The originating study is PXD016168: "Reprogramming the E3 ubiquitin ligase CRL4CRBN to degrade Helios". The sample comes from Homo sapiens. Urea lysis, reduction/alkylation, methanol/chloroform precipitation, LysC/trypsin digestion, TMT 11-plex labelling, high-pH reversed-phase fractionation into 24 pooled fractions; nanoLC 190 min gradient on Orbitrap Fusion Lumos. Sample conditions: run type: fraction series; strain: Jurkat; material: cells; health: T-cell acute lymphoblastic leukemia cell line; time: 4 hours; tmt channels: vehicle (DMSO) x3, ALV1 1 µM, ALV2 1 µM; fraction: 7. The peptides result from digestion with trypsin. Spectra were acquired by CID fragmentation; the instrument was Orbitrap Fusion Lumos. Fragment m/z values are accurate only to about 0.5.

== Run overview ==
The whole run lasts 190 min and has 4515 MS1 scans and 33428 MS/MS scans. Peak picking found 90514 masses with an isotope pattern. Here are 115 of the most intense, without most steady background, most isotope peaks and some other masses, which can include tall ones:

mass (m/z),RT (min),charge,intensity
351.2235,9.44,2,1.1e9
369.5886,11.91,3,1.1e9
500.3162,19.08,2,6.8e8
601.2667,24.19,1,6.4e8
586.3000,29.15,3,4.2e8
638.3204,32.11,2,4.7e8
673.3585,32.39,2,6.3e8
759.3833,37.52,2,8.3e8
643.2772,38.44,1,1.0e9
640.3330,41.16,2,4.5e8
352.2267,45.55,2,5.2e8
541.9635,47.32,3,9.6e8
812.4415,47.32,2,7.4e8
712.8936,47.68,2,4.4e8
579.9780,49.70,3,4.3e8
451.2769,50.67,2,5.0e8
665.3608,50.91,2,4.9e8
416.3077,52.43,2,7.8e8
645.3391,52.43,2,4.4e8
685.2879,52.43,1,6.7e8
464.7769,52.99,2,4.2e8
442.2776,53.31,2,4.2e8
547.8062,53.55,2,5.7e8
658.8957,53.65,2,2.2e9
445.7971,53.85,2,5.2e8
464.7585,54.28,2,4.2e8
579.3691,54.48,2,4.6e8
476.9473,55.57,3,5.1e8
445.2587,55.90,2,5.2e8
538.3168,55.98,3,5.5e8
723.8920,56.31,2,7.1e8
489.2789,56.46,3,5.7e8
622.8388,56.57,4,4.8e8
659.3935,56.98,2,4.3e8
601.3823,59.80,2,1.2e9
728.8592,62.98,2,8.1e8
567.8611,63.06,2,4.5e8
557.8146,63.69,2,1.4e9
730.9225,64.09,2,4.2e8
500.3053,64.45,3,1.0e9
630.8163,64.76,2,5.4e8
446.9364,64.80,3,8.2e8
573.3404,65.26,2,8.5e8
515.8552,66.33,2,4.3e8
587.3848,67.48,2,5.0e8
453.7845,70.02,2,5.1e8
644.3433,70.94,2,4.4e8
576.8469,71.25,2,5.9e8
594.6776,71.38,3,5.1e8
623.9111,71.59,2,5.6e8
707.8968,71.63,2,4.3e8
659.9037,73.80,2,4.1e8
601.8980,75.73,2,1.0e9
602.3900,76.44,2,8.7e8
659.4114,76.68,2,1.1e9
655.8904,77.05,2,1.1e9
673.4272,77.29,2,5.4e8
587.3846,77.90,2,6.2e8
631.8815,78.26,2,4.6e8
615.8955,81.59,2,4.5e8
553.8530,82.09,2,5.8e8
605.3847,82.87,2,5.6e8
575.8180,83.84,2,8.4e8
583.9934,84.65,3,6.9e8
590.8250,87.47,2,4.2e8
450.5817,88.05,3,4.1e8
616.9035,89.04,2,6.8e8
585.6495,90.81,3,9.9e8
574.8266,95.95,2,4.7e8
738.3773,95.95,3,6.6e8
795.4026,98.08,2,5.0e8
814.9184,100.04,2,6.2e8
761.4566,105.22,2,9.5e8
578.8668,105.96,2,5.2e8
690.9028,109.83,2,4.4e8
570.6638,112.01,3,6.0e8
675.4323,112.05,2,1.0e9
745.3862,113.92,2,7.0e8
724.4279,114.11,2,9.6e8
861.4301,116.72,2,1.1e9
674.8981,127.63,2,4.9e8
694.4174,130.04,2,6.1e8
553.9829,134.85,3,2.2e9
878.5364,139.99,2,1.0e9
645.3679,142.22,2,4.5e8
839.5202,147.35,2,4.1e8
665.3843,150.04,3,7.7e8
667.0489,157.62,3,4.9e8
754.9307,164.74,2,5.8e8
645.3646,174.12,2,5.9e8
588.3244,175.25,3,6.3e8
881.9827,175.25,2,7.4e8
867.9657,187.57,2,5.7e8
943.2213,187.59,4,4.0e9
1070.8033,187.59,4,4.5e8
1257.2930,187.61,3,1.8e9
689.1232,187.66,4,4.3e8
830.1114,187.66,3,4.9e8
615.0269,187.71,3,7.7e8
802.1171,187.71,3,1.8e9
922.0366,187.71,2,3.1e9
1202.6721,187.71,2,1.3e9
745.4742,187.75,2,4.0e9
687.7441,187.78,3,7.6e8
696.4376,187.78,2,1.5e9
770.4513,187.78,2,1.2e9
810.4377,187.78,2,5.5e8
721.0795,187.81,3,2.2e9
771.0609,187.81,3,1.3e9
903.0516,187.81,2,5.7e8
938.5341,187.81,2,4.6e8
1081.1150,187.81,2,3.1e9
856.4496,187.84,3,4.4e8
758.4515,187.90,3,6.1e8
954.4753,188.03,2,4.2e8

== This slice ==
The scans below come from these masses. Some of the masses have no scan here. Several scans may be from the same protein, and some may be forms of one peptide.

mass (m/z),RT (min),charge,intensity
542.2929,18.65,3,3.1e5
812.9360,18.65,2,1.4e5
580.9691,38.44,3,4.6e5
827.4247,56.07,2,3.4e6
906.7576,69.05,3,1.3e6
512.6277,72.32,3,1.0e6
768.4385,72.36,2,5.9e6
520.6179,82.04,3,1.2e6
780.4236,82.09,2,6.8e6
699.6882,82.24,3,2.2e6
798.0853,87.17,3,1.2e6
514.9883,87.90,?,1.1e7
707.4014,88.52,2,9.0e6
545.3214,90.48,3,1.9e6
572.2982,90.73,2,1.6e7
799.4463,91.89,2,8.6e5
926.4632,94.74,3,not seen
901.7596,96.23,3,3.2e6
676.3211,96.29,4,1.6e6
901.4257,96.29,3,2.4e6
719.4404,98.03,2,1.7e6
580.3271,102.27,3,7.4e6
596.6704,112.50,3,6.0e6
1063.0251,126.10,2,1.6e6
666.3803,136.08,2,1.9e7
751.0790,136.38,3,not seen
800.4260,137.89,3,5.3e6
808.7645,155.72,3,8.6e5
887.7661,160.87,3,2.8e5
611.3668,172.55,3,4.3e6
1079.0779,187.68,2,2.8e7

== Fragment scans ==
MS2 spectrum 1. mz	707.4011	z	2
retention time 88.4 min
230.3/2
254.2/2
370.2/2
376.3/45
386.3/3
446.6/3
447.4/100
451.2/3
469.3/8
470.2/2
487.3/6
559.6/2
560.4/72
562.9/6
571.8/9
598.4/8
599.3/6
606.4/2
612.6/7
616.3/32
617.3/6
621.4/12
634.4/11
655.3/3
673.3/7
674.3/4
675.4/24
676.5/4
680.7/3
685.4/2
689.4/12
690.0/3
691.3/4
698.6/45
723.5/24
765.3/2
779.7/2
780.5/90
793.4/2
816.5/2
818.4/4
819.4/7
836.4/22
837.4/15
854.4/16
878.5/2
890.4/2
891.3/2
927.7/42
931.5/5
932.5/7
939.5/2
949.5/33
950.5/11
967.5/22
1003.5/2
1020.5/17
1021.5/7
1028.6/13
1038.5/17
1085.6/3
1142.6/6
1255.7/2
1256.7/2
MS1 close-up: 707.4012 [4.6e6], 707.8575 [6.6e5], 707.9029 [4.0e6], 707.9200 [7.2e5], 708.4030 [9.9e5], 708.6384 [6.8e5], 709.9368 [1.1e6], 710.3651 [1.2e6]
Peaks accounted for: b3-H2O = 254.2, y1 = 376.3, b4 = 386.3, y2 = 447.4, b5-H2O = 469.3, b5 = 487.3, y3 = 560.4, y8++ = 571.8, a6 = 606.4, b6-H2O = 616.3, y9++ = 621.4, b6 = 634.4, b7-H2O = 673.3, b7 = 691.3, parent-H2O++ = 698.6, y4 = 723.5, y5 = 780.5, b8-H2O = 836.4, b8 = 854.4, y6 = 927.7, b9-H2O = 949.5, b9 = 967.5, b10-H2O = 1020.5, y7 = 1028.6, b10 = 1038.5, y8 = 1142.6
First choice: ATVNTFGYIAK[+229.1629]
ID confidence: 99%
Alternatives: none

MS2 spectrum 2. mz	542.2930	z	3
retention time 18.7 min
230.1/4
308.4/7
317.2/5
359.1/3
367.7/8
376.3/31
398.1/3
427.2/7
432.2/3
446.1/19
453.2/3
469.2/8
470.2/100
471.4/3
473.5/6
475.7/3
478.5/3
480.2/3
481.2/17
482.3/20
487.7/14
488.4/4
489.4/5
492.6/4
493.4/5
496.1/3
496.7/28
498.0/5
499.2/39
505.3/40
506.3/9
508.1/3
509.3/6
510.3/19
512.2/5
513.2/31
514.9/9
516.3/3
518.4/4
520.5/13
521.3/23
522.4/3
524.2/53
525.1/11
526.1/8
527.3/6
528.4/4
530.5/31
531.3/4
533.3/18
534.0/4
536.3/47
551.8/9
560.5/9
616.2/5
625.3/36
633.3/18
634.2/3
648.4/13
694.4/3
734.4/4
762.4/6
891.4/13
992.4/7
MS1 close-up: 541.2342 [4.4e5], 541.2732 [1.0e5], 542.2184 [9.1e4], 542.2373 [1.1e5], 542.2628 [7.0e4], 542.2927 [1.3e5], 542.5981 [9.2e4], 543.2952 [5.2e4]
Peaks accounted for: y3++ = 317.2, y4++ = 367.7, y1 = 376.3, y5++ = 432.2, b6++ = 446.1, b7-H2O++ = 487.7, y6++ = 489.4, b7++ = 496.7, y2 = 505.3, y2 13C = 506.3, a3 = 521.3, parent-H2O+++ = 536.3, b8-H2O++ = 551.8, y3 = 633.3, y3 13C = 634.2, b4 = 648.4, y4 = 734.4, b5 = 762.4, b6 = 891.4
First choice: [+229.1629]-M[+15.9949]TAVNETQEK[+229.1629]
ID confidence: 99%
Alternatives: none

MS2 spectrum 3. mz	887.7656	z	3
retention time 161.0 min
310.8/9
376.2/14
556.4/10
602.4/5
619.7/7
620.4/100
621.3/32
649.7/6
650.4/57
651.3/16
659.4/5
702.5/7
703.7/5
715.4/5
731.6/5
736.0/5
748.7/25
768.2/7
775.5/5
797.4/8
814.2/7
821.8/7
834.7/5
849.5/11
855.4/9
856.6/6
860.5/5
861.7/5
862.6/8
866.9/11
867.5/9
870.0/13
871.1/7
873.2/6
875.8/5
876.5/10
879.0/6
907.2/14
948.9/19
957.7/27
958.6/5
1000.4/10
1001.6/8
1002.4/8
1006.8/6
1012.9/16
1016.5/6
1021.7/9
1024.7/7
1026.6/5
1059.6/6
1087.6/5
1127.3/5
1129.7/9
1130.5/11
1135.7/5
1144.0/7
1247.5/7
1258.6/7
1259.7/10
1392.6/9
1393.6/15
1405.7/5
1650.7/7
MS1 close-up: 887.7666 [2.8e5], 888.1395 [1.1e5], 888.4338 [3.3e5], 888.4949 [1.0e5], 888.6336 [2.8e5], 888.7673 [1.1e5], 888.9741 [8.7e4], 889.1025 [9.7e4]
Peaks accounted for: y3++ = 310.8, y1 = 376.2, b9-H2O++ = 556.4, y3-H2O = 602.4, y3 = 620.4, y3 13C = 621.3, b4 = 650.4, b4 13C = 651.3, y9++ = 702.5, y4 = 748.7, y5 = 849.5, b14++ = 907.2, b15++ = 957.7, y15++ = 1006.8, b16-H2O++ or y6 = 1012.9, b8 = 1016.5, b16++ = 1021.7, b9 = 1129.7, b10 = 1258.6, b11 = 1405.7
First choice: [+229.1629]-SGFEPPGDIEFEDYTQPM[+15.9949]K[+229.1629]
ID confidence: 99%
Alternatives: none

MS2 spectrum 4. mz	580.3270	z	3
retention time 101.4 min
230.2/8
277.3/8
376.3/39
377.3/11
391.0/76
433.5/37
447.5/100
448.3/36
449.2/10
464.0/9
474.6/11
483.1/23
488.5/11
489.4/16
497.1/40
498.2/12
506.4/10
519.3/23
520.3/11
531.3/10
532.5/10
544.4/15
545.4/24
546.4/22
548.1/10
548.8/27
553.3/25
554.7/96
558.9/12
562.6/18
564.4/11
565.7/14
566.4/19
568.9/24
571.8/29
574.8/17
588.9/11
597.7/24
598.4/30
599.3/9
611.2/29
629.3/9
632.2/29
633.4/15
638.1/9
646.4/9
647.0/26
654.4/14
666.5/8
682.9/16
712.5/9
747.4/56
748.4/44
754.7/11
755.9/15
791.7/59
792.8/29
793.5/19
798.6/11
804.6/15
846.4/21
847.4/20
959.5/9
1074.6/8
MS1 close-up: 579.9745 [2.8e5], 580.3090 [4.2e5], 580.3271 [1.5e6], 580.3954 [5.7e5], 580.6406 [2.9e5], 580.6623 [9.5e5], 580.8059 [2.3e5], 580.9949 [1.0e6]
Peaks accounted for: b3++ = 277.3, b5++ = 391.0, b6++ = 447.5, b7++ = 497.1, y5 = 519.3, y5 13C = 520.3, b8-H2O++ = 545.4, b3 = 553.3, b8++ = 554.7, b9++ = 611.2, b10++ = 646.4, b4 = 666.5, y7 = 747.4, y8 = 846.4, y9 = 959.5
First choice: [+229.1629]-VSHLNLVDLAGSER
ID confidence: 99%
Alternatives: none

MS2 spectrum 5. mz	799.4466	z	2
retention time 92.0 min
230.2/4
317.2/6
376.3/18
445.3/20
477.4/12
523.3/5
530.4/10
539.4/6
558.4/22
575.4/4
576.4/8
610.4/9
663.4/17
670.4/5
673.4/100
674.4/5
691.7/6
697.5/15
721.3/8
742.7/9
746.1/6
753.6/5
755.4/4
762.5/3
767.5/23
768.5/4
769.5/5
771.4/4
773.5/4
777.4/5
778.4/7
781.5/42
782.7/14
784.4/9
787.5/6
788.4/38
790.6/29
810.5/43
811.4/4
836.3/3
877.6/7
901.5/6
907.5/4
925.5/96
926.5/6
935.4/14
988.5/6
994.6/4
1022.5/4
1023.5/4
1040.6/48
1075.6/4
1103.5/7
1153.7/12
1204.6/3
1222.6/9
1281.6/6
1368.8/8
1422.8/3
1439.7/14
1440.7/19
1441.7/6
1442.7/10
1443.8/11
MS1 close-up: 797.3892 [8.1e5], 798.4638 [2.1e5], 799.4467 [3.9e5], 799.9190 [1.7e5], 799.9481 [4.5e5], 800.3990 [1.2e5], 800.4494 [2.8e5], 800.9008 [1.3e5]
Peaks accounted for: b1 = 317.2, y1 = 376.3, b2 = 445.3, y2 = 523.3, a3 = 530.4, b3 = 558.4, y3 = 610.4, b4 = 673.4, b4 13C = 674.4, y4 = 697.5, b5-NH3 = 771.4, b5 = 788.4, parent-H2O++ = 790.6, y5 = 810.5, y5 13C = 811.4, b6 = 901.5, y6-H2O = 907.5, y6 = 925.5, y6 13C = 926.5, b7 = 988.5, y7-H2O = 1022.5, y7 = 1040.6, b8 = 1075.6, y8 = 1153.7, b9-H2O = 1204.6, b9 = 1222.6, y9 = 1281.6
First choice: [+229.1629]-SQLN[+0.9840]DISSFK[+229.1629]
ID confidence: 99%
Alternatives: none

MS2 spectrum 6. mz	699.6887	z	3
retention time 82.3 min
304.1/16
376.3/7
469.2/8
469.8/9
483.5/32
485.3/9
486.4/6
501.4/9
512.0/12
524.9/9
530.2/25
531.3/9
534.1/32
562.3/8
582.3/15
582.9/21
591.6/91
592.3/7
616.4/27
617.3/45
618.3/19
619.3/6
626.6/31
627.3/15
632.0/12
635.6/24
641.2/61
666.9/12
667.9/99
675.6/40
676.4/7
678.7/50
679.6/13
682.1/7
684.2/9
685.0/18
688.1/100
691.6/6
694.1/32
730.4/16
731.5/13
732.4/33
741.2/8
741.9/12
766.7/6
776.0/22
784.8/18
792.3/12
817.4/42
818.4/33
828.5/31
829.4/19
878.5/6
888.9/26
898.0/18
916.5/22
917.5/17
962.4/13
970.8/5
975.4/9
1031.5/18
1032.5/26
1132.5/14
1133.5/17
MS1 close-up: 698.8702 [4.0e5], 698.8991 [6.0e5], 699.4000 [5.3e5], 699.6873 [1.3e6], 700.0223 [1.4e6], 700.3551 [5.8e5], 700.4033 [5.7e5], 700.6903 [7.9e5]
Peaks accounted for: y2 = 304.1, b7++ = 483.5, b3 = 485.3, b8-H2O++ = 524.9, y4 = 530.2, y4 13C = 531.3, b8++ = 534.1, b9-H2O++ = 582.3, b9++ = 591.6, b4 = 616.4, y5 = 617.3, y5 13C = 618.3, b10-H2O++ = 632.0, y11++ = 635.6, b10++ = 641.2, y6 = 730.4, y7 = 817.4, b6 = 828.5, b6 13C = 829.4, y8 = 916.5, y9 = 1031.5, y10 = 1132.5
First choice: [+229.1629]-LAAMPDHTDVSLSPEER
ID confidence: 99%
Alternatives: none

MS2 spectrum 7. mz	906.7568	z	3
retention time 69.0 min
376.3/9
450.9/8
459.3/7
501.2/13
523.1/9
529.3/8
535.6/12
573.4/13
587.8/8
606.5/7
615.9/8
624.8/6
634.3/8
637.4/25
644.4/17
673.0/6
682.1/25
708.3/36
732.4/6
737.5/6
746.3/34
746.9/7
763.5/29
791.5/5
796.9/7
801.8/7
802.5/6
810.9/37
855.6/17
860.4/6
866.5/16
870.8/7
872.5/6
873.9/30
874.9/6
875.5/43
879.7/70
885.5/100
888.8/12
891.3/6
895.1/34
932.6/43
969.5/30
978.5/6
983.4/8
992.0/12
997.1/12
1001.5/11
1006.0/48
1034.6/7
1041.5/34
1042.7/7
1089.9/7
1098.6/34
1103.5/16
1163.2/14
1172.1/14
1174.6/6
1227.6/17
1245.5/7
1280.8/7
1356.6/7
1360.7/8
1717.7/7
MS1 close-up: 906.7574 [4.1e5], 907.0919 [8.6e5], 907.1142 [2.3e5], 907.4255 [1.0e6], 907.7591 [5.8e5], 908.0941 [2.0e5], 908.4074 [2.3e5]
Peaks accounted for: y1 = 376.3, b6++ = 450.9, b7++ = 501.2, a4 = 606.5, b9-H2O++ = 615.9, b9++ = 624.8, b4 = 634.3, y3 = 637.4, b10-H2O++ = 673.0, b10++ = 682.1, y4 = 708.3, b11-H2O++ = 737.5, b11++ = 746.3, b5 = 763.5, b12++ = 810.9, y5 = 855.6, b13-H2O++ = 866.5, a6 = 872.5, b13++ = 875.5, b14++ = 932.6, y6 = 969.5, y14++ = 978.5, b15-H2O++ = 997.1, b7 = 1001.5, b15++ = 1006.0, b16++ = 1041.5, y7 = 1098.6, b18-H2O++ = 1163.2, b18++ = 1172.1, y8 = 1227.6, y9 = 1356.6, y12 = 1717.7
First choice: [+229.1629]-AFSVEHTSC[+57.0215]NEEENFANM[+15.9949]K[+229.1629]
ID confidence: 99%
Alternatives: none

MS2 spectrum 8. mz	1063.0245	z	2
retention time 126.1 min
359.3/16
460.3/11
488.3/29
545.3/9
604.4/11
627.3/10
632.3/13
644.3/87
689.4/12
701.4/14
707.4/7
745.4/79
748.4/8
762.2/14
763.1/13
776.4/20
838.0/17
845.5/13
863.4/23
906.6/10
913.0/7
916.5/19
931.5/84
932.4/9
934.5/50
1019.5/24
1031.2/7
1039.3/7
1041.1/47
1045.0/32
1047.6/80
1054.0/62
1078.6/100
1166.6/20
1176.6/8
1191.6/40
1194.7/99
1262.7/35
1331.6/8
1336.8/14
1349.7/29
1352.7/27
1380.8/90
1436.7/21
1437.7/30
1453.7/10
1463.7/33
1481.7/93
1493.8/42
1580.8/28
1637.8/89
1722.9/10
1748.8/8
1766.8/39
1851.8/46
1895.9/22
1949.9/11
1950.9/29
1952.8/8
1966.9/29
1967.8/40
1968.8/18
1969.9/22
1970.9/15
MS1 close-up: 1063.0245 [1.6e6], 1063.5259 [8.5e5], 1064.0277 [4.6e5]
Peaks accounted for: b1 = 359.3, y4 or a2 = 460.3, b2 = 488.3, b3 = 545.3, a4 = 604.4, y6-NH3 = 627.3, b4 = 632.3, y6 = 644.3, b5 = 689.4, y7 = 745.4, a6 = 748.4, b6 = 776.4, b7-H2O = 845.5, b7 = 863.4, a8 = 906.6, b8-H2O = 916.5, y8 = 931.5, y8 13C = 932.4, b8 = 934.5, b9 = 1047.6, parent-H2O++ = 1054.0, y9 = 1078.6, a10 = 1166.6, b10-H2O = 1176.6, y10 = 1191.6, b10 = 1194.7, y11 = 1262.7, y12-H2O = 1331.6, y12 = 1349.7, a11 = 1352.7, b11 = 1380.8, y13 = 1436.7, b12-H2O = 1463.7, b12 = 1481.7, y14 = 1493.8, y15 = 1580.8, y16 = 1637.8, b15 = 1722.9, y17-H2O = 1748.8, y17 = 1766.8, b16 = 1851.8, b17 = 1950.9
First choice: [+229.1629]-EEGSGSSALFWTPSGEVR
ID confidence: 99%
Alternatives: none

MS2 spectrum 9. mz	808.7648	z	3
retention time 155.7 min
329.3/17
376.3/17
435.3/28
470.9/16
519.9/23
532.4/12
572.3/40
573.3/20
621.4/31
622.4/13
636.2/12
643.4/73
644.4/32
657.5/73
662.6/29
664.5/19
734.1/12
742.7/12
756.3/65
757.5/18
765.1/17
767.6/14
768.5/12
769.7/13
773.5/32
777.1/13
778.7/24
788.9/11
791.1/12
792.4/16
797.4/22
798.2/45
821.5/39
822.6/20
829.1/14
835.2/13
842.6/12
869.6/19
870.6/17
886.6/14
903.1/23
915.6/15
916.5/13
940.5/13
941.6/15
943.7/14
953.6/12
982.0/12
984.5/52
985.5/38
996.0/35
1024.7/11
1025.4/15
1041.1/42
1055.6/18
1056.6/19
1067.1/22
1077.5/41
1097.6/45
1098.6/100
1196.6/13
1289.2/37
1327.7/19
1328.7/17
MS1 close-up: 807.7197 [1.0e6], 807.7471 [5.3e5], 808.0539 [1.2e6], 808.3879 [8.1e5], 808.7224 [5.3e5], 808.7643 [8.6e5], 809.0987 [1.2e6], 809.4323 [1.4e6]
Peaks accounted for: y3 or y7++ = 435.3, y8++ = 470.9, y4 = 572.3, y4 13C = 573.3, b9++ or b3 = 621.4, y11++ = 636.2, y5 = 643.4, y5 13C = 644.4, y12++ = 664.5, b11-H2O++ = 734.1, y6 = 756.3, y6 13C = 757.5, b12++ = 778.7, b5 = 821.5, b5 13C = 822.6, b13++ = 835.2, y7 = 869.6, y8 = 940.5, b6 = 984.5, b6 13C = 985.5, b16++ = 996.0, y9 = 1055.6, b17++ = 1077.5, b7 = 1097.6, y12 = 1327.7, y12 13C = 1328.7
First choice: [+229.1629]-IYN[+0.9840]SIYIGSQDALIAHYPR
ID confidence: 90%
Alternatives: none

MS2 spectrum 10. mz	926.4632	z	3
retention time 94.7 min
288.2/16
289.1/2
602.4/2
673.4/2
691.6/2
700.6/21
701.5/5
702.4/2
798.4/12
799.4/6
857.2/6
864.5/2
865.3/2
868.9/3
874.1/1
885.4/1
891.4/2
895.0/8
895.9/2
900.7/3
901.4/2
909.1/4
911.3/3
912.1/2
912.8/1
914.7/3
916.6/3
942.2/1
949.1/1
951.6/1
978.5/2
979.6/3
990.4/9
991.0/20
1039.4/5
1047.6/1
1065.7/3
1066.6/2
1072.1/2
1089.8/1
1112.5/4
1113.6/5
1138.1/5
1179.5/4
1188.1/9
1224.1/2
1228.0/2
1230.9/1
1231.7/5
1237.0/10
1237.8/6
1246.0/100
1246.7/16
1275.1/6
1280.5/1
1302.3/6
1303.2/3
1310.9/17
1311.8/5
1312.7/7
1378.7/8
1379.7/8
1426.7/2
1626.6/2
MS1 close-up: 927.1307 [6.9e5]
Peaks accounted for: y2 = 288.2, b4 = 602.4, a5 = 673.4, y9++ = 700.6, y6 = 798.4, y6 13C = 799.4, y12++ = 857.2, b6 = 864.5, y13++ = 900.7, b7 = 978.5, b14++ = 991.0, b8 = 1065.7, b8 13C = 1066.6, b18-H2O++ or b18-NH3++ = 1237.0, b18++ = 1246.0, b10-NH3 = 1246.7, b19++ = 1302.3, b11 = 1378.7, b11 13C = 1379.7
First choice: [+229.1629]-SSPTVYNSPTDK[+229.1629]EDYMTDLR
ID confidence: 99%
Alternatives: none

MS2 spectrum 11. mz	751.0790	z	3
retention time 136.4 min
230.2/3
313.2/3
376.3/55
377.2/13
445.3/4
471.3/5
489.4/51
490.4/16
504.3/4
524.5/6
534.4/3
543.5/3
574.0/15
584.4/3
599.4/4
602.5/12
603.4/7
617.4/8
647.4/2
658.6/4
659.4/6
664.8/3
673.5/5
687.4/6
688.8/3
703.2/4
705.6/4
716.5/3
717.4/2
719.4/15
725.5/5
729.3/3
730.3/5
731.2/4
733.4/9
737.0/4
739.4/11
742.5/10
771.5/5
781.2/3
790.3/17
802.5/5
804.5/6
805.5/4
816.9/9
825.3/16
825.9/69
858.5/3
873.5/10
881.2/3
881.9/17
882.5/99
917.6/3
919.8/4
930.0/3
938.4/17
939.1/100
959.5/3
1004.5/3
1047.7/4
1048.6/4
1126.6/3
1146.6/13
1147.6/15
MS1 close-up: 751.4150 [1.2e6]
Peaks accounted for: y1 = 376.3, y1 13C = 377.2, b2 = 445.3, y2-H2O = 471.3, y2 = 489.4, y2 13C = 490.4, b8++ = 574.0, y3 = 602.5, b9++ = 617.4, y4 = 673.5, b4-H2O = 687.4, b11++ = 725.5, b12++ = 790.3, y5 = 802.5, b5 = 804.5, b5 13C = 805.5, b13++ = 825.3, b14++ = 881.9, y6 = 917.6, b15++ = 938.4, b7 = 1047.7, b8 = 1146.6
First choice: [+229.1629]-NTPYVNEVSTDEALLK[+229.1629]
ID confidence: 99%
Alternatives: none

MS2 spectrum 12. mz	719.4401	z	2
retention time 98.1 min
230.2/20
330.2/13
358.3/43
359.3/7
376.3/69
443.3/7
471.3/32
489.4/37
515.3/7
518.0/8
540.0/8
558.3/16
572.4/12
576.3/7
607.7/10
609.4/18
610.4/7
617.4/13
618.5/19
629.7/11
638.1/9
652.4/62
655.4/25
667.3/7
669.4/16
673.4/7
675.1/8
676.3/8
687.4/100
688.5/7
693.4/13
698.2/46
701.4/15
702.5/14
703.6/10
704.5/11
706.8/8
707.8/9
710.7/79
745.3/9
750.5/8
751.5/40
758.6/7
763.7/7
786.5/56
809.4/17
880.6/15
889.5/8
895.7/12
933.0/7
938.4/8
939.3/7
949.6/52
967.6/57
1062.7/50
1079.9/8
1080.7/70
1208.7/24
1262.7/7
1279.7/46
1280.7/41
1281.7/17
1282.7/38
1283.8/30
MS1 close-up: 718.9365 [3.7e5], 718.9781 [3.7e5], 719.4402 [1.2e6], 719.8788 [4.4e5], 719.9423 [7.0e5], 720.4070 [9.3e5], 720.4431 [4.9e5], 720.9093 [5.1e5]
Peaks accounted for: a1 = 330.2, b1 = 358.3, y1 = 376.3, a2 = 443.3, b2 = 471.3, y2 = 489.4, b3 = 558.3, y3 = 652.4, b4-H2O = 669.4, b4 = 687.4, b4 13C = 688.5, parent-H2O++ = 710.7, y4 = 751.5, a5 = 758.6, b5 = 786.5, y5 = 880.6, b6 = 949.6, y6 = 967.6, b7 = 1062.7, y7 = 1080.7
First choice: [+229.1629]-QLSEVYIK[+229.1629]
ID confidence: 99%
Alternatives: none

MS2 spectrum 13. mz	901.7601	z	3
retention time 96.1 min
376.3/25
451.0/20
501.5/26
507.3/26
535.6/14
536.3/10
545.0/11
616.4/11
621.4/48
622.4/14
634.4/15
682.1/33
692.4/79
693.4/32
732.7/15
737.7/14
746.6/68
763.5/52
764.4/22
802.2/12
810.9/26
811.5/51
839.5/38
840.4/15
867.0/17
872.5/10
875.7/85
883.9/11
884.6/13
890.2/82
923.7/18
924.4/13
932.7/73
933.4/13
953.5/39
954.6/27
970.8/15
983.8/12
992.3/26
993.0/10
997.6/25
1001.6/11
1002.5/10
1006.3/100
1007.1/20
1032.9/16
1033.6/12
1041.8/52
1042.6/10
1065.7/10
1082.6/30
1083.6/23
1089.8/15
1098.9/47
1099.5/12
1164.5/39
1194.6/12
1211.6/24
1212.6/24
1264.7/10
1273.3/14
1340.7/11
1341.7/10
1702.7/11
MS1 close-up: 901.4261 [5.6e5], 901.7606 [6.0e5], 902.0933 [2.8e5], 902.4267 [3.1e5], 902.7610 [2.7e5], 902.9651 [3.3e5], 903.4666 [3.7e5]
Peaks accounted for: y1 = 376.3, b6++ = 451.0, b7++ = 501.5, y2 = 507.3, b8++ = 545.0, b4-H2O = 616.4, y3 = 621.4, y3 13C = 622.4, b4 = 634.4, b10++ = 682.1, y4 = 692.4, y4 13C = 693.4, b11++ = 746.6, b5 = 763.5, b5 13C = 764.4, b12++ = 810.9, y5 = 839.5, y5 13C = 840.4, a6 = 872.5, b13++ = 875.7, b14++ = 932.7, y6 = 953.5, y6 13C = 954.6, y14++ = 970.8, b7 = 1001.6, b15++ = 1006.3, b16-NH3++ or b16-H2O++ = 1032.9, b16++ = 1041.8, y7-NH3 = 1065.7, y7 = 1082.6, y7 13C = 1083.6, b17++ = 1098.9, b18++ = 1164.5, y8-NH3 = 1194.6, y8 = 1211.6, y9 = 1340.7, y9 13C = 1341.7
First choice: [+229.1629]-AFSVEHTSC[+57.0215]NEEENFANMK[+229.1629] selected as M+1
ID confidence: 40%
Alternatives: [+229.1629]-AFSVEHTSC[+57.0215]N[+0.9840]EEENFANMK[+229.1629] 35%; [+229.1629]-AFSVEHTSC[+57.0215]NEEEN[+0.9840]FANMK[+229.1629] 20%
A deamidated peptide is hard to tell from a heavier isotope of the unmodified one.

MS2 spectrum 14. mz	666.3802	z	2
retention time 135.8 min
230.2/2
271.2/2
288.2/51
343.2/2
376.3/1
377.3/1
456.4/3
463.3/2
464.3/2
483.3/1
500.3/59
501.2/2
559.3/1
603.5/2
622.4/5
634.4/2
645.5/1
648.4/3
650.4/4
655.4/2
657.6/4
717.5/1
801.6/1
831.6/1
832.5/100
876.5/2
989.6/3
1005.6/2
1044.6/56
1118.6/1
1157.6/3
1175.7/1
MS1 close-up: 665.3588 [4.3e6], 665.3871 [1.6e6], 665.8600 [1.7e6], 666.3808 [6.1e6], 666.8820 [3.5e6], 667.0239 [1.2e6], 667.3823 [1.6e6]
Peaks accounted for: y2 = 288.2, b1 = 343.2, b2 = 456.4, y4 = 500.3, y4 13C = 501.2, parent-H2O++ = 657.6, b4 = 717.5, b5 = 832.5, y7 = 876.5, y8 = 989.6, b7 = 1044.6, b8 = 1157.6
First choice: [+229.1629]-LLFNDPDLR
ID confidence: 99%
Alternatives: none

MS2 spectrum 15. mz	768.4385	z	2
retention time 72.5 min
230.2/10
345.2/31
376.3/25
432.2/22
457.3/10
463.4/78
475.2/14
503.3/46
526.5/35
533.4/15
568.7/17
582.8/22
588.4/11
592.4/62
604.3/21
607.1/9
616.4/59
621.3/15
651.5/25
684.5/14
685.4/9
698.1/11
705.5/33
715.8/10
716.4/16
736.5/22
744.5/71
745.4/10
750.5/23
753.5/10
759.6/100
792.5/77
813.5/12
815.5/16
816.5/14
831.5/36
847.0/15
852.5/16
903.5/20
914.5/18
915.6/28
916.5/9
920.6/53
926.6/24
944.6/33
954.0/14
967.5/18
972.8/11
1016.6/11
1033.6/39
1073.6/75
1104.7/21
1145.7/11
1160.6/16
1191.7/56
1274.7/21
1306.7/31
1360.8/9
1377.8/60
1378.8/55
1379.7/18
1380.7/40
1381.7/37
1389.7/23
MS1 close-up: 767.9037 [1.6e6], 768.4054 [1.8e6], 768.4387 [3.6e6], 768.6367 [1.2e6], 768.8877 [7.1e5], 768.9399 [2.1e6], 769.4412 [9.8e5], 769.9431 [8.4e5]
Peaks accounted for: b1 = 345.2, y1 = 376.3, b2 = 432.2, y2 = 463.4, a3 = 475.2, b3 = 503.3, a4 = 588.4, y3 = 592.4, b4 = 616.4, y4 = 705.5, b5 = 744.5, b5 13C = 745.4, parent-H2O++ = 759.6, y5 = 792.5, b6-H2O = 813.5, b6 = 831.5, y6-NH3 = 903.5, y6 = 920.6, b7-H2O = 926.6, b7 = 944.6, y7-NH3 = 1016.6, y7 = 1033.6, b8 = 1073.6, y8 = 1104.7, b9 = 1160.6, y9 = 1191.7
First choice: [+229.1629]-DSALQSIESK[+229.1629]
ID confidence: 99%
Alternatives: none

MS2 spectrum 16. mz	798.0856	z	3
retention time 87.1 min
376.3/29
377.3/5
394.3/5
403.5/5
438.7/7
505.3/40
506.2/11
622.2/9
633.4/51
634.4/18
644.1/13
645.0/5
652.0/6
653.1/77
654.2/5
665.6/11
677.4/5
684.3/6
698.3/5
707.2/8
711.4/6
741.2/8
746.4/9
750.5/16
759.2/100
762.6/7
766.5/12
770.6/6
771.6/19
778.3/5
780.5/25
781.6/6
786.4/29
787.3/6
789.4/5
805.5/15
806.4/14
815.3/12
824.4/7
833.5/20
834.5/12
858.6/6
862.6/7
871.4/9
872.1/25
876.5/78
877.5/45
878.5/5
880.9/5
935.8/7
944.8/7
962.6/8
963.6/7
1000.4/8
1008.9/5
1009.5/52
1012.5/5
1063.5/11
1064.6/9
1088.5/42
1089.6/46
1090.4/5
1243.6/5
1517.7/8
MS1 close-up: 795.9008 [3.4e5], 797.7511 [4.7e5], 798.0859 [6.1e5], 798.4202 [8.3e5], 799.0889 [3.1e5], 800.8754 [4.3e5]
Peaks accounted for: y1 = 376.3, y1 13C = 377.3, y2 = 505.3, y2 13C = 506.2, b11++ = 622.2, y3 = 633.4, y3 13C = 634.4, y10++ = 653.1, b12++ = 665.6, b5 = 677.4, y4 = 746.4, y12++ = 759.2, b14-H2O++ = 771.6, b14++ = 780.5, b6 = 805.5, y5 = 833.5, y5 13C = 834.5, y14++ = 858.6, b16-H2O++ = 871.4, b7 = 876.5, b7 13C = 877.5, y6 = 962.6, y7 = 1063.5, y7 13C = 1064.6, b9 = 1088.5
First choice: [+229.1629]-AAFGTQAPDPGSTESLQEK[+229.1629]
ID confidence: 99%
Alternatives: none

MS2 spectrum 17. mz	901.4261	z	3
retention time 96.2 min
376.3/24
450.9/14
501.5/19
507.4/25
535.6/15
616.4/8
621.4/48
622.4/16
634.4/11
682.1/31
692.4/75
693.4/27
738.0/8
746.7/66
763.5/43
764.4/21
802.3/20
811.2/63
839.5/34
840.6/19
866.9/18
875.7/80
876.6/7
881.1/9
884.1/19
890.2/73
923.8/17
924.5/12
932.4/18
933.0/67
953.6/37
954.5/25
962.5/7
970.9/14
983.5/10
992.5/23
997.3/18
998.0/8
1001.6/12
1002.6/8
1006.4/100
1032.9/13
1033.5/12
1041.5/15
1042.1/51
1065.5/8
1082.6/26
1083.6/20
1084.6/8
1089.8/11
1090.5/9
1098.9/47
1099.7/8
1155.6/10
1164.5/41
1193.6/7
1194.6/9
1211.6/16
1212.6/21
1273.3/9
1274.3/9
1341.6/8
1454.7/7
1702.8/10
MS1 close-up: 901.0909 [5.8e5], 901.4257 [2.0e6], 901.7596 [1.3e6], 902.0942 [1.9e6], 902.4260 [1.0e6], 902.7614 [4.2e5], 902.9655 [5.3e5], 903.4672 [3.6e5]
Against scan 7, the neutral mass is about 15.99 Da lighter. Recurring here: scan 7's b10++, b11++, b12++, b13++, b14++, b15++, b16++ and y1. Shifted by that mass: that scan's y3 to 621.4, y4 to 692.4, y5 to 839.5, y6 to 953.6, y7 to 1082.6.
Peaks accounted for: y1 = 376.3, b6++ = 450.9, b7++ = 501.5, y2 = 507.4, y3 = 621.4, y3 13C = 622.4, b4 = 634.4, b10++ = 682.1, y4 = 692.4, y4 13C = 693.4, b11++ = 746.7, b5 = 763.5, b5 13C = 764.4, b12++ = 811.2, y5 = 839.5, y5 13C = 840.6, b13++ = 875.7, b14++ = 932.4, y6 = 953.6, y6 13C = 954.5, b7-H2O = 983.5, b7 = 1001.6, b7 13C = 1002.6, b15++ = 1006.4, b16++ = 1041.5, y7-NH3 = 1065.5, y7 = 1082.6, y7 13C = 1083.6, b17++ = 1098.9, y8-H2O = 1193.6, y8-NH3 = 1194.6, y8 = 1211.6, y10 = 1454.7
First choice: [+229.1629]-AFSVEHTSC[+57.0215]NEEENFANMK[+229.1629]
ID confidence: 99%
Alternatives: none

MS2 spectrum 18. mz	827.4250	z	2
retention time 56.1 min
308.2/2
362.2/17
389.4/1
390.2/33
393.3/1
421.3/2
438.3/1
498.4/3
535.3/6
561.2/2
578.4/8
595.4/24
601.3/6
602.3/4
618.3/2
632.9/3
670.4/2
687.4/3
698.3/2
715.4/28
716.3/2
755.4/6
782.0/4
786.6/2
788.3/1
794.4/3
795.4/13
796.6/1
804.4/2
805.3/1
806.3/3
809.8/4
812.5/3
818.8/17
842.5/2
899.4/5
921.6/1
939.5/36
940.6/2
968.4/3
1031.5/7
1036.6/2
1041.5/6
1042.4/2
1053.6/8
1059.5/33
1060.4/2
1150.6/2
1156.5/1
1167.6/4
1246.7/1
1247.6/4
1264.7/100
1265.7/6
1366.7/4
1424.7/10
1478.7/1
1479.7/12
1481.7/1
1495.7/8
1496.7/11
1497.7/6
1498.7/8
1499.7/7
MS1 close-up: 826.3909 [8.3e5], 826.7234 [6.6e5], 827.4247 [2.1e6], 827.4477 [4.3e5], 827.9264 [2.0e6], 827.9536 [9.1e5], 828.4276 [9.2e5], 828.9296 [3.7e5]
Peaks accounted for: a1 = 362.2, b1 = 390.2, y4 = 498.4, y5-NH3 = 578.4, y5 = 595.4, b3 = 601.3, y11++ = 632.9, a4 = 687.4, b4 = 715.4, b4 13C = 716.3, y6 = 755.4, b5-H2O = 794.4, b5-NH3 = 795.4, b5-NH3 13C = 796.6, b5 = 812.5, parent-H2O++ = 818.8, y7 = 842.5, b6 = 899.4, y8 = 939.5, y8 13C = 940.6, a7 = 1031.5, y9-NH3 = 1036.6, b7-H2O = 1041.5, y9 = 1053.6, b7 = 1059.5, b7 13C = 1060.4, y10 = 1167.6, y11-H2O = 1246.7, y11-NH3 = 1247.6, y11 = 1264.7, y11 13C = 1265.7, b10 = 1366.7, b11 = 1479.7
First choice: [+229.1629]-C[+57.0215]PNNPSC[+57.0215]PPLLR
ID confidence: 99%
Alternatives: none

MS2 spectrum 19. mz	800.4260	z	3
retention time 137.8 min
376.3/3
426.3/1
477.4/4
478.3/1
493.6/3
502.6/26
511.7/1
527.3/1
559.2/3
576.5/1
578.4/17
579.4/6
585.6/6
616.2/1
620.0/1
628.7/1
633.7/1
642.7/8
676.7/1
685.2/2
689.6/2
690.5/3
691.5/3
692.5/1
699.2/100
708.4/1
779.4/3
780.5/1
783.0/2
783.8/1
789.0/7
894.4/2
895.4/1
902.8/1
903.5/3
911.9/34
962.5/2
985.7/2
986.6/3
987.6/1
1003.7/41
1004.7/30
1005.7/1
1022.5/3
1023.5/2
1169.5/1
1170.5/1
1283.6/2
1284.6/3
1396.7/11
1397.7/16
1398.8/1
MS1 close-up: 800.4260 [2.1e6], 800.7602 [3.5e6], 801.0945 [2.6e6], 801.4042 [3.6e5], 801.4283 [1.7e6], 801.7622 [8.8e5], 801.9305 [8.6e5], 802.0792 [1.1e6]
Peaks accounted for: y1 = 376.3, y2 = 477.4, y2 13C = 478.3, y7++ = 502.6, y8++ = 559.2, y3 = 578.4, y3 13C = 579.4, b8++ = 585.6, b9++ = 642.7, y4 = 691.5, y4 13C = 692.5, b10++ = 699.2, b5 = 779.4, b5 13C = 780.5, b12-H2O++ = 789.0, b14++ = 911.9, y7-NH3 = 986.6, y7-NH3 13C = 987.6, y7 = 1003.7, y7 13C = 1004.7, b7 = 1022.5, b7 13C = 1023.5, b8 = 1169.5, b9 = 1283.6, b10 = 1396.7
First choice: [+229.1629]-NSNYADQFNIPTNITTK[+229.1629]
ID confidence: 99%
Alternatives: none

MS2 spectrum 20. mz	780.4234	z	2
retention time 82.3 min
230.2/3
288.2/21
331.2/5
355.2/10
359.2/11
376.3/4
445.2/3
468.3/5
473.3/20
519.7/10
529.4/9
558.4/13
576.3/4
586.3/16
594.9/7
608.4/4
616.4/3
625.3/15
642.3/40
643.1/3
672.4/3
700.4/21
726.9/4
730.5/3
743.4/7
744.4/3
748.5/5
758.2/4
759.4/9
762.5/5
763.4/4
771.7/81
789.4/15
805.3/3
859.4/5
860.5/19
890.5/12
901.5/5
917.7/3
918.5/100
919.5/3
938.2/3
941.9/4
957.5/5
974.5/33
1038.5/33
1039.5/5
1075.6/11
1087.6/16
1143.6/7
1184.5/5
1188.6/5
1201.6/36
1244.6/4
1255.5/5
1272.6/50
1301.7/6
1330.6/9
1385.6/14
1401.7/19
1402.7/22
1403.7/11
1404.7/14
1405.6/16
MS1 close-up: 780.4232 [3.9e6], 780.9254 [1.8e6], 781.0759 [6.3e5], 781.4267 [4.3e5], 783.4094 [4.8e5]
Peaks accounted for: y2 = 288.2, a1 = 331.2, b1 = 359.2, a2 = 445.2, b2 = 473.3, a3 = 558.4, b3 = 586.3, y5-NH3 = 625.3, y5 = 642.3, a4 = 672.4, b4 = 700.4, a5 = 743.4, parent-H2O++ = 771.7, y6 = 789.4, y7 = 860.5, a6 = 890.5, b6-NH3 = 901.5, b6 = 918.5, b6 13C = 919.5, y8-NH3 = 957.5, y8 = 974.5, y9 = 1087.6, b8 = 1143.6, y10-NH3 = 1184.5, y10 = 1201.6, a9 = 1244.6, b9-NH3 = 1255.5, b9 = 1272.6, b10 = 1385.6
First choice: [+229.1629]-ENINAFPQEIR
ID confidence: 99%
Alternatives: none

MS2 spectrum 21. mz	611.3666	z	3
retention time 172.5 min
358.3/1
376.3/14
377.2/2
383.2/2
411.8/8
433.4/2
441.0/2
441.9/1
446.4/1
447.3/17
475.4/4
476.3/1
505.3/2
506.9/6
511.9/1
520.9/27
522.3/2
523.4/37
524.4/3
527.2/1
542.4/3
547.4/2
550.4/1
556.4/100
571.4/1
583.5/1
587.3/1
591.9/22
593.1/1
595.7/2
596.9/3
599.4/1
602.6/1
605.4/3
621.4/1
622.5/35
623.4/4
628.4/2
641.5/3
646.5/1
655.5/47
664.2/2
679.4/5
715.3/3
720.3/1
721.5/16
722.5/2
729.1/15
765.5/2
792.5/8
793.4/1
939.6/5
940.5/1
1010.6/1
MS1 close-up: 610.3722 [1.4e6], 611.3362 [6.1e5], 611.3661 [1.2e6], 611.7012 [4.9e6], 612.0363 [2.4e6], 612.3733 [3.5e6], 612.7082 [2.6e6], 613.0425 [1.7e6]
Peaks accounted for: y1 = 376.3, y1 13C = 377.2, b5++ = 383.2, b6++ = 411.8, b7++ = 447.3, b8++ = 520.9, y2 = 523.4, y2 13C = 524.4, b9++ = 556.4, b10-H2O++ = 596.9, y3 = 622.5, y3 13C = 623.4, b11++ = 655.5, y4 = 721.5, y4 13C = 722.5, b12++ = 729.1, y5 = 792.5, y5 13C = 793.4, y6 = 939.6, y6 13C = 940.5
First choice: [+229.1629]-DLIGHGAFAVVFK[+229.1629]
ID confidence: 99%
Alternatives: none

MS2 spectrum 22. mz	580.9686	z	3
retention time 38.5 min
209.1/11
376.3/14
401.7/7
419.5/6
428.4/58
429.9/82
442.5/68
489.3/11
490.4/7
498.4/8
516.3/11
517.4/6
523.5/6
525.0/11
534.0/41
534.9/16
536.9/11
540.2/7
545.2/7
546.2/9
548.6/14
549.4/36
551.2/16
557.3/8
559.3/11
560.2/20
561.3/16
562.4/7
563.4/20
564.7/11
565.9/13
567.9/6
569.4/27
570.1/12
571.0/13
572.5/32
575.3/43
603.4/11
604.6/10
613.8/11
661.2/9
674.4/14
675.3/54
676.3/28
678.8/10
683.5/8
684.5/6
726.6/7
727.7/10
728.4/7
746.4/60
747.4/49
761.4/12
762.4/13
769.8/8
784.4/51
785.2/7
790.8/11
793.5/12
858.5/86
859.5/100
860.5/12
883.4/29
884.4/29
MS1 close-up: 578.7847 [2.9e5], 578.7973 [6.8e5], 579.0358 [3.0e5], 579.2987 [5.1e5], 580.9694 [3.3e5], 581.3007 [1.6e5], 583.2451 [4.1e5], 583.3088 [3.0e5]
Peaks accounted for: y8++ = 429.9, b6++ = 442.5, b2 = 489.3, y9++ or y4-H2O = 498.4, y4 = 516.3, y10++ = 534.0, b3 = 546.2, b9++ = 570.1, parent-H2O+++ = 575.3, y5 = 603.4, y6 = 674.4, b4 = 675.3, b4 13C = 676.3, b12++ = 726.6, b5-H2O = 728.4, b5 = 746.4, y7 = 761.4, y8 = 858.5, b6 = 883.4
First choice: [+229.1629]-MQGEAHPSASLIDR
ID confidence: 99%
Alternatives: none

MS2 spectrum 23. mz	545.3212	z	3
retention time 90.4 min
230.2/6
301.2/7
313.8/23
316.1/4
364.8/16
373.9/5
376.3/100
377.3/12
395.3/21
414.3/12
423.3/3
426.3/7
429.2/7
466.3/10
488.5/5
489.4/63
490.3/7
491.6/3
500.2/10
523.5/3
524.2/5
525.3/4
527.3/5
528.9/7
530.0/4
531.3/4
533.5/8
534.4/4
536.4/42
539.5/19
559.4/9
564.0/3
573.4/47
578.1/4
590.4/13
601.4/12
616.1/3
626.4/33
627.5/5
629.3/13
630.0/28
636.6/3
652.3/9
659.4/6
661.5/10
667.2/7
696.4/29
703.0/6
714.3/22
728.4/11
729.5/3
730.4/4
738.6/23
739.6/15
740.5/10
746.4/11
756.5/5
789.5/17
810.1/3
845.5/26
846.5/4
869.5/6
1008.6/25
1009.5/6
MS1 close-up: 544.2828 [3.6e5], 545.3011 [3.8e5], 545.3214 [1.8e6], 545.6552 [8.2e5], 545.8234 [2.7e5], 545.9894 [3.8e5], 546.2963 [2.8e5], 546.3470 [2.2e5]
Peaks accounted for: y3++ = 313.8, b5-H2O++ = 364.8, b5++ = 373.9, y1 = 376.3, y4++ = 395.3, b6++ = 423.3, y6++ = 488.5, y2 = 489.4, y2 13C = 490.3, b3 = 531.3, parent-H2O+++ = 539.5, b8++ = 573.4, y3 = 626.4, y3 13C = 627.5, y9++ = 629.3, b4 = 659.4, b5-H2O = 728.4, b5-H2O 13C = 729.5, b5 = 746.4, y4 = 789.5, b6 = 845.5, b6 13C = 846.5, b7 = 1008.6, b7 13C = 1009.5
First choice: [+229.1629]-FPGQSVYHIK[+229.1629]
ID confidence: 99%
Alternatives: none

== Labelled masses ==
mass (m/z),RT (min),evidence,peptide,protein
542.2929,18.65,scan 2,[+229.1629]-M[+15.9949]TAVNETQEK[+229.1629],CENPE
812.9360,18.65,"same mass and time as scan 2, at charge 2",[+229.1629]-M[+15.9949]TAVNETQEK[+229.1629],CENPE
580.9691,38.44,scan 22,[+229.1629]-MQGEAHPSASLIDR,TMEM209
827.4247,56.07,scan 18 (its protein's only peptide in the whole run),[+229.1629]-C[+57.0215]PNNPSC[+57.0215]PPLLR,TRAF7 (rests on one peptide)
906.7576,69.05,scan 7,[+229.1629]-AFSVEHTSC[+57.0215]NEEENFANM[+15.9949]K[+229.1629],AGGF1
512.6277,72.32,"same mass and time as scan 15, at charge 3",[+229.1629]-DSALQSIESK[+229.1629],CENPE
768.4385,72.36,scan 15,[+229.1629]-DSALQSIESK[+229.1629],CENPE
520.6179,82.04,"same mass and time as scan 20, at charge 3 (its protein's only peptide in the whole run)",[+229.1629]-ENINAFPQEIR,CDPF1 (rests on one peptide)
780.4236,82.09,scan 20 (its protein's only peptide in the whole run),[+229.1629]-ENINAFPQEIR,CDPF1 (rests on one peptide)
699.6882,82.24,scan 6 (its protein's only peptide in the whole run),[+229.1629]-LAAMPDHTDVSLSPEER,STAMBPL1 (rests on one peptide)
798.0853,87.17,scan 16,[+229.1629]-AAFGTQAPDPGSTESLQEK[+229.1629],ULK1
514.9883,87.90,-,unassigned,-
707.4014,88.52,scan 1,ATVNTFGYIAK[+229.1629],SF3B1
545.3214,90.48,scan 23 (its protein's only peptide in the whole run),[+229.1629]-FPGQSVYHIK[+229.1629],MINDY2 (rests on one peptide)
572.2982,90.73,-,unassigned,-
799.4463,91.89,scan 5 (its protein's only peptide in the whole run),[+229.1629]-SQLN[+0.9840]DISSFK[+229.1629],DCUN1D5 (rests on one peptide)
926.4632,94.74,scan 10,[+229.1629]-SSPTVYNSPTDK[+229.1629]EDYMTDLR,TMEM209
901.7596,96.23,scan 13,[+229.1629]-AFSVEHTSC[+57.0215]NEEENFANMK[+229.1629] selected as M+1 (uncertain),AGGF1
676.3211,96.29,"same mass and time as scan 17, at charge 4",[+229.1629]-AFSVEHTSC[+57.0215]NEEENFANMK[+229.1629],AGGF1
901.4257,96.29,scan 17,[+229.1629]-AFSVEHTSC[+57.0215]NEEENFANMK[+229.1629],AGGF1
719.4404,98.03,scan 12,[+229.1629]-QLSEVYIK[+229.1629],ATM
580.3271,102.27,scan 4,[+229.1629]-VSHLNLVDLAGSER,CENPE
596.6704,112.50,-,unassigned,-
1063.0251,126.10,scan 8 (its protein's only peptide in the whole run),[+229.1629]-EEGSGSSALFWTPSGEVR,OSBPL5 (rests on one peptide)
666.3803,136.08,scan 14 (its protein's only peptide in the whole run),[+229.1629]-LLFNDPDLR,DROSHA (rests on one peptide)
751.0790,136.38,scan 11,[+229.1629]-NTPYVNEVSTDEALLK[+229.1629],CENPE
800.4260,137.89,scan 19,[+229.1629]-NSNYADQFNIPTNITTK[+229.1629],CENPE
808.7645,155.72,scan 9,[+229.1629]-IYN[+0.9840]SIYIGSQDALIAHYPR,SF3B1
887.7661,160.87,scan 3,[+229.1629]-SGFEPPGDIEFEDYTQPM[+15.9949]K[+229.1629],FNBP1
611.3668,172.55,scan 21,[+229.1629]-DLIGHGAFAVVFK[+229.1629],ULK1
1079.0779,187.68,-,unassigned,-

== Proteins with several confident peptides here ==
- Scans 1 and 9: 2 peptides of Splicing factor 3B subunit 1 (SF3B1, O75533). These scans cover residues 1076-1086 and 1268-1286 of its 1304 residues.
- Scans 2, 4, 11, 15 and 19: 5 peptides of Centromere-associated protein E (CENPE, Q02224). These scans cover residues 228-241, 331-346, 433-449, 1561-1570 and 1633-1642 of its 2701 residues.
- Scans 10 and 22: 2 peptides of Transmembrane protein 209 (TMEM209, Q96SK2). These scans cover residues 2-15 and 221-240 of its 561 residues.
- Scans 16 and 21: 2 peptides of Serine/threonine-protein kinase ULK1 (ULK1, O75385). These scans cover residues 20-32 and 705-723 of its 1050 residues.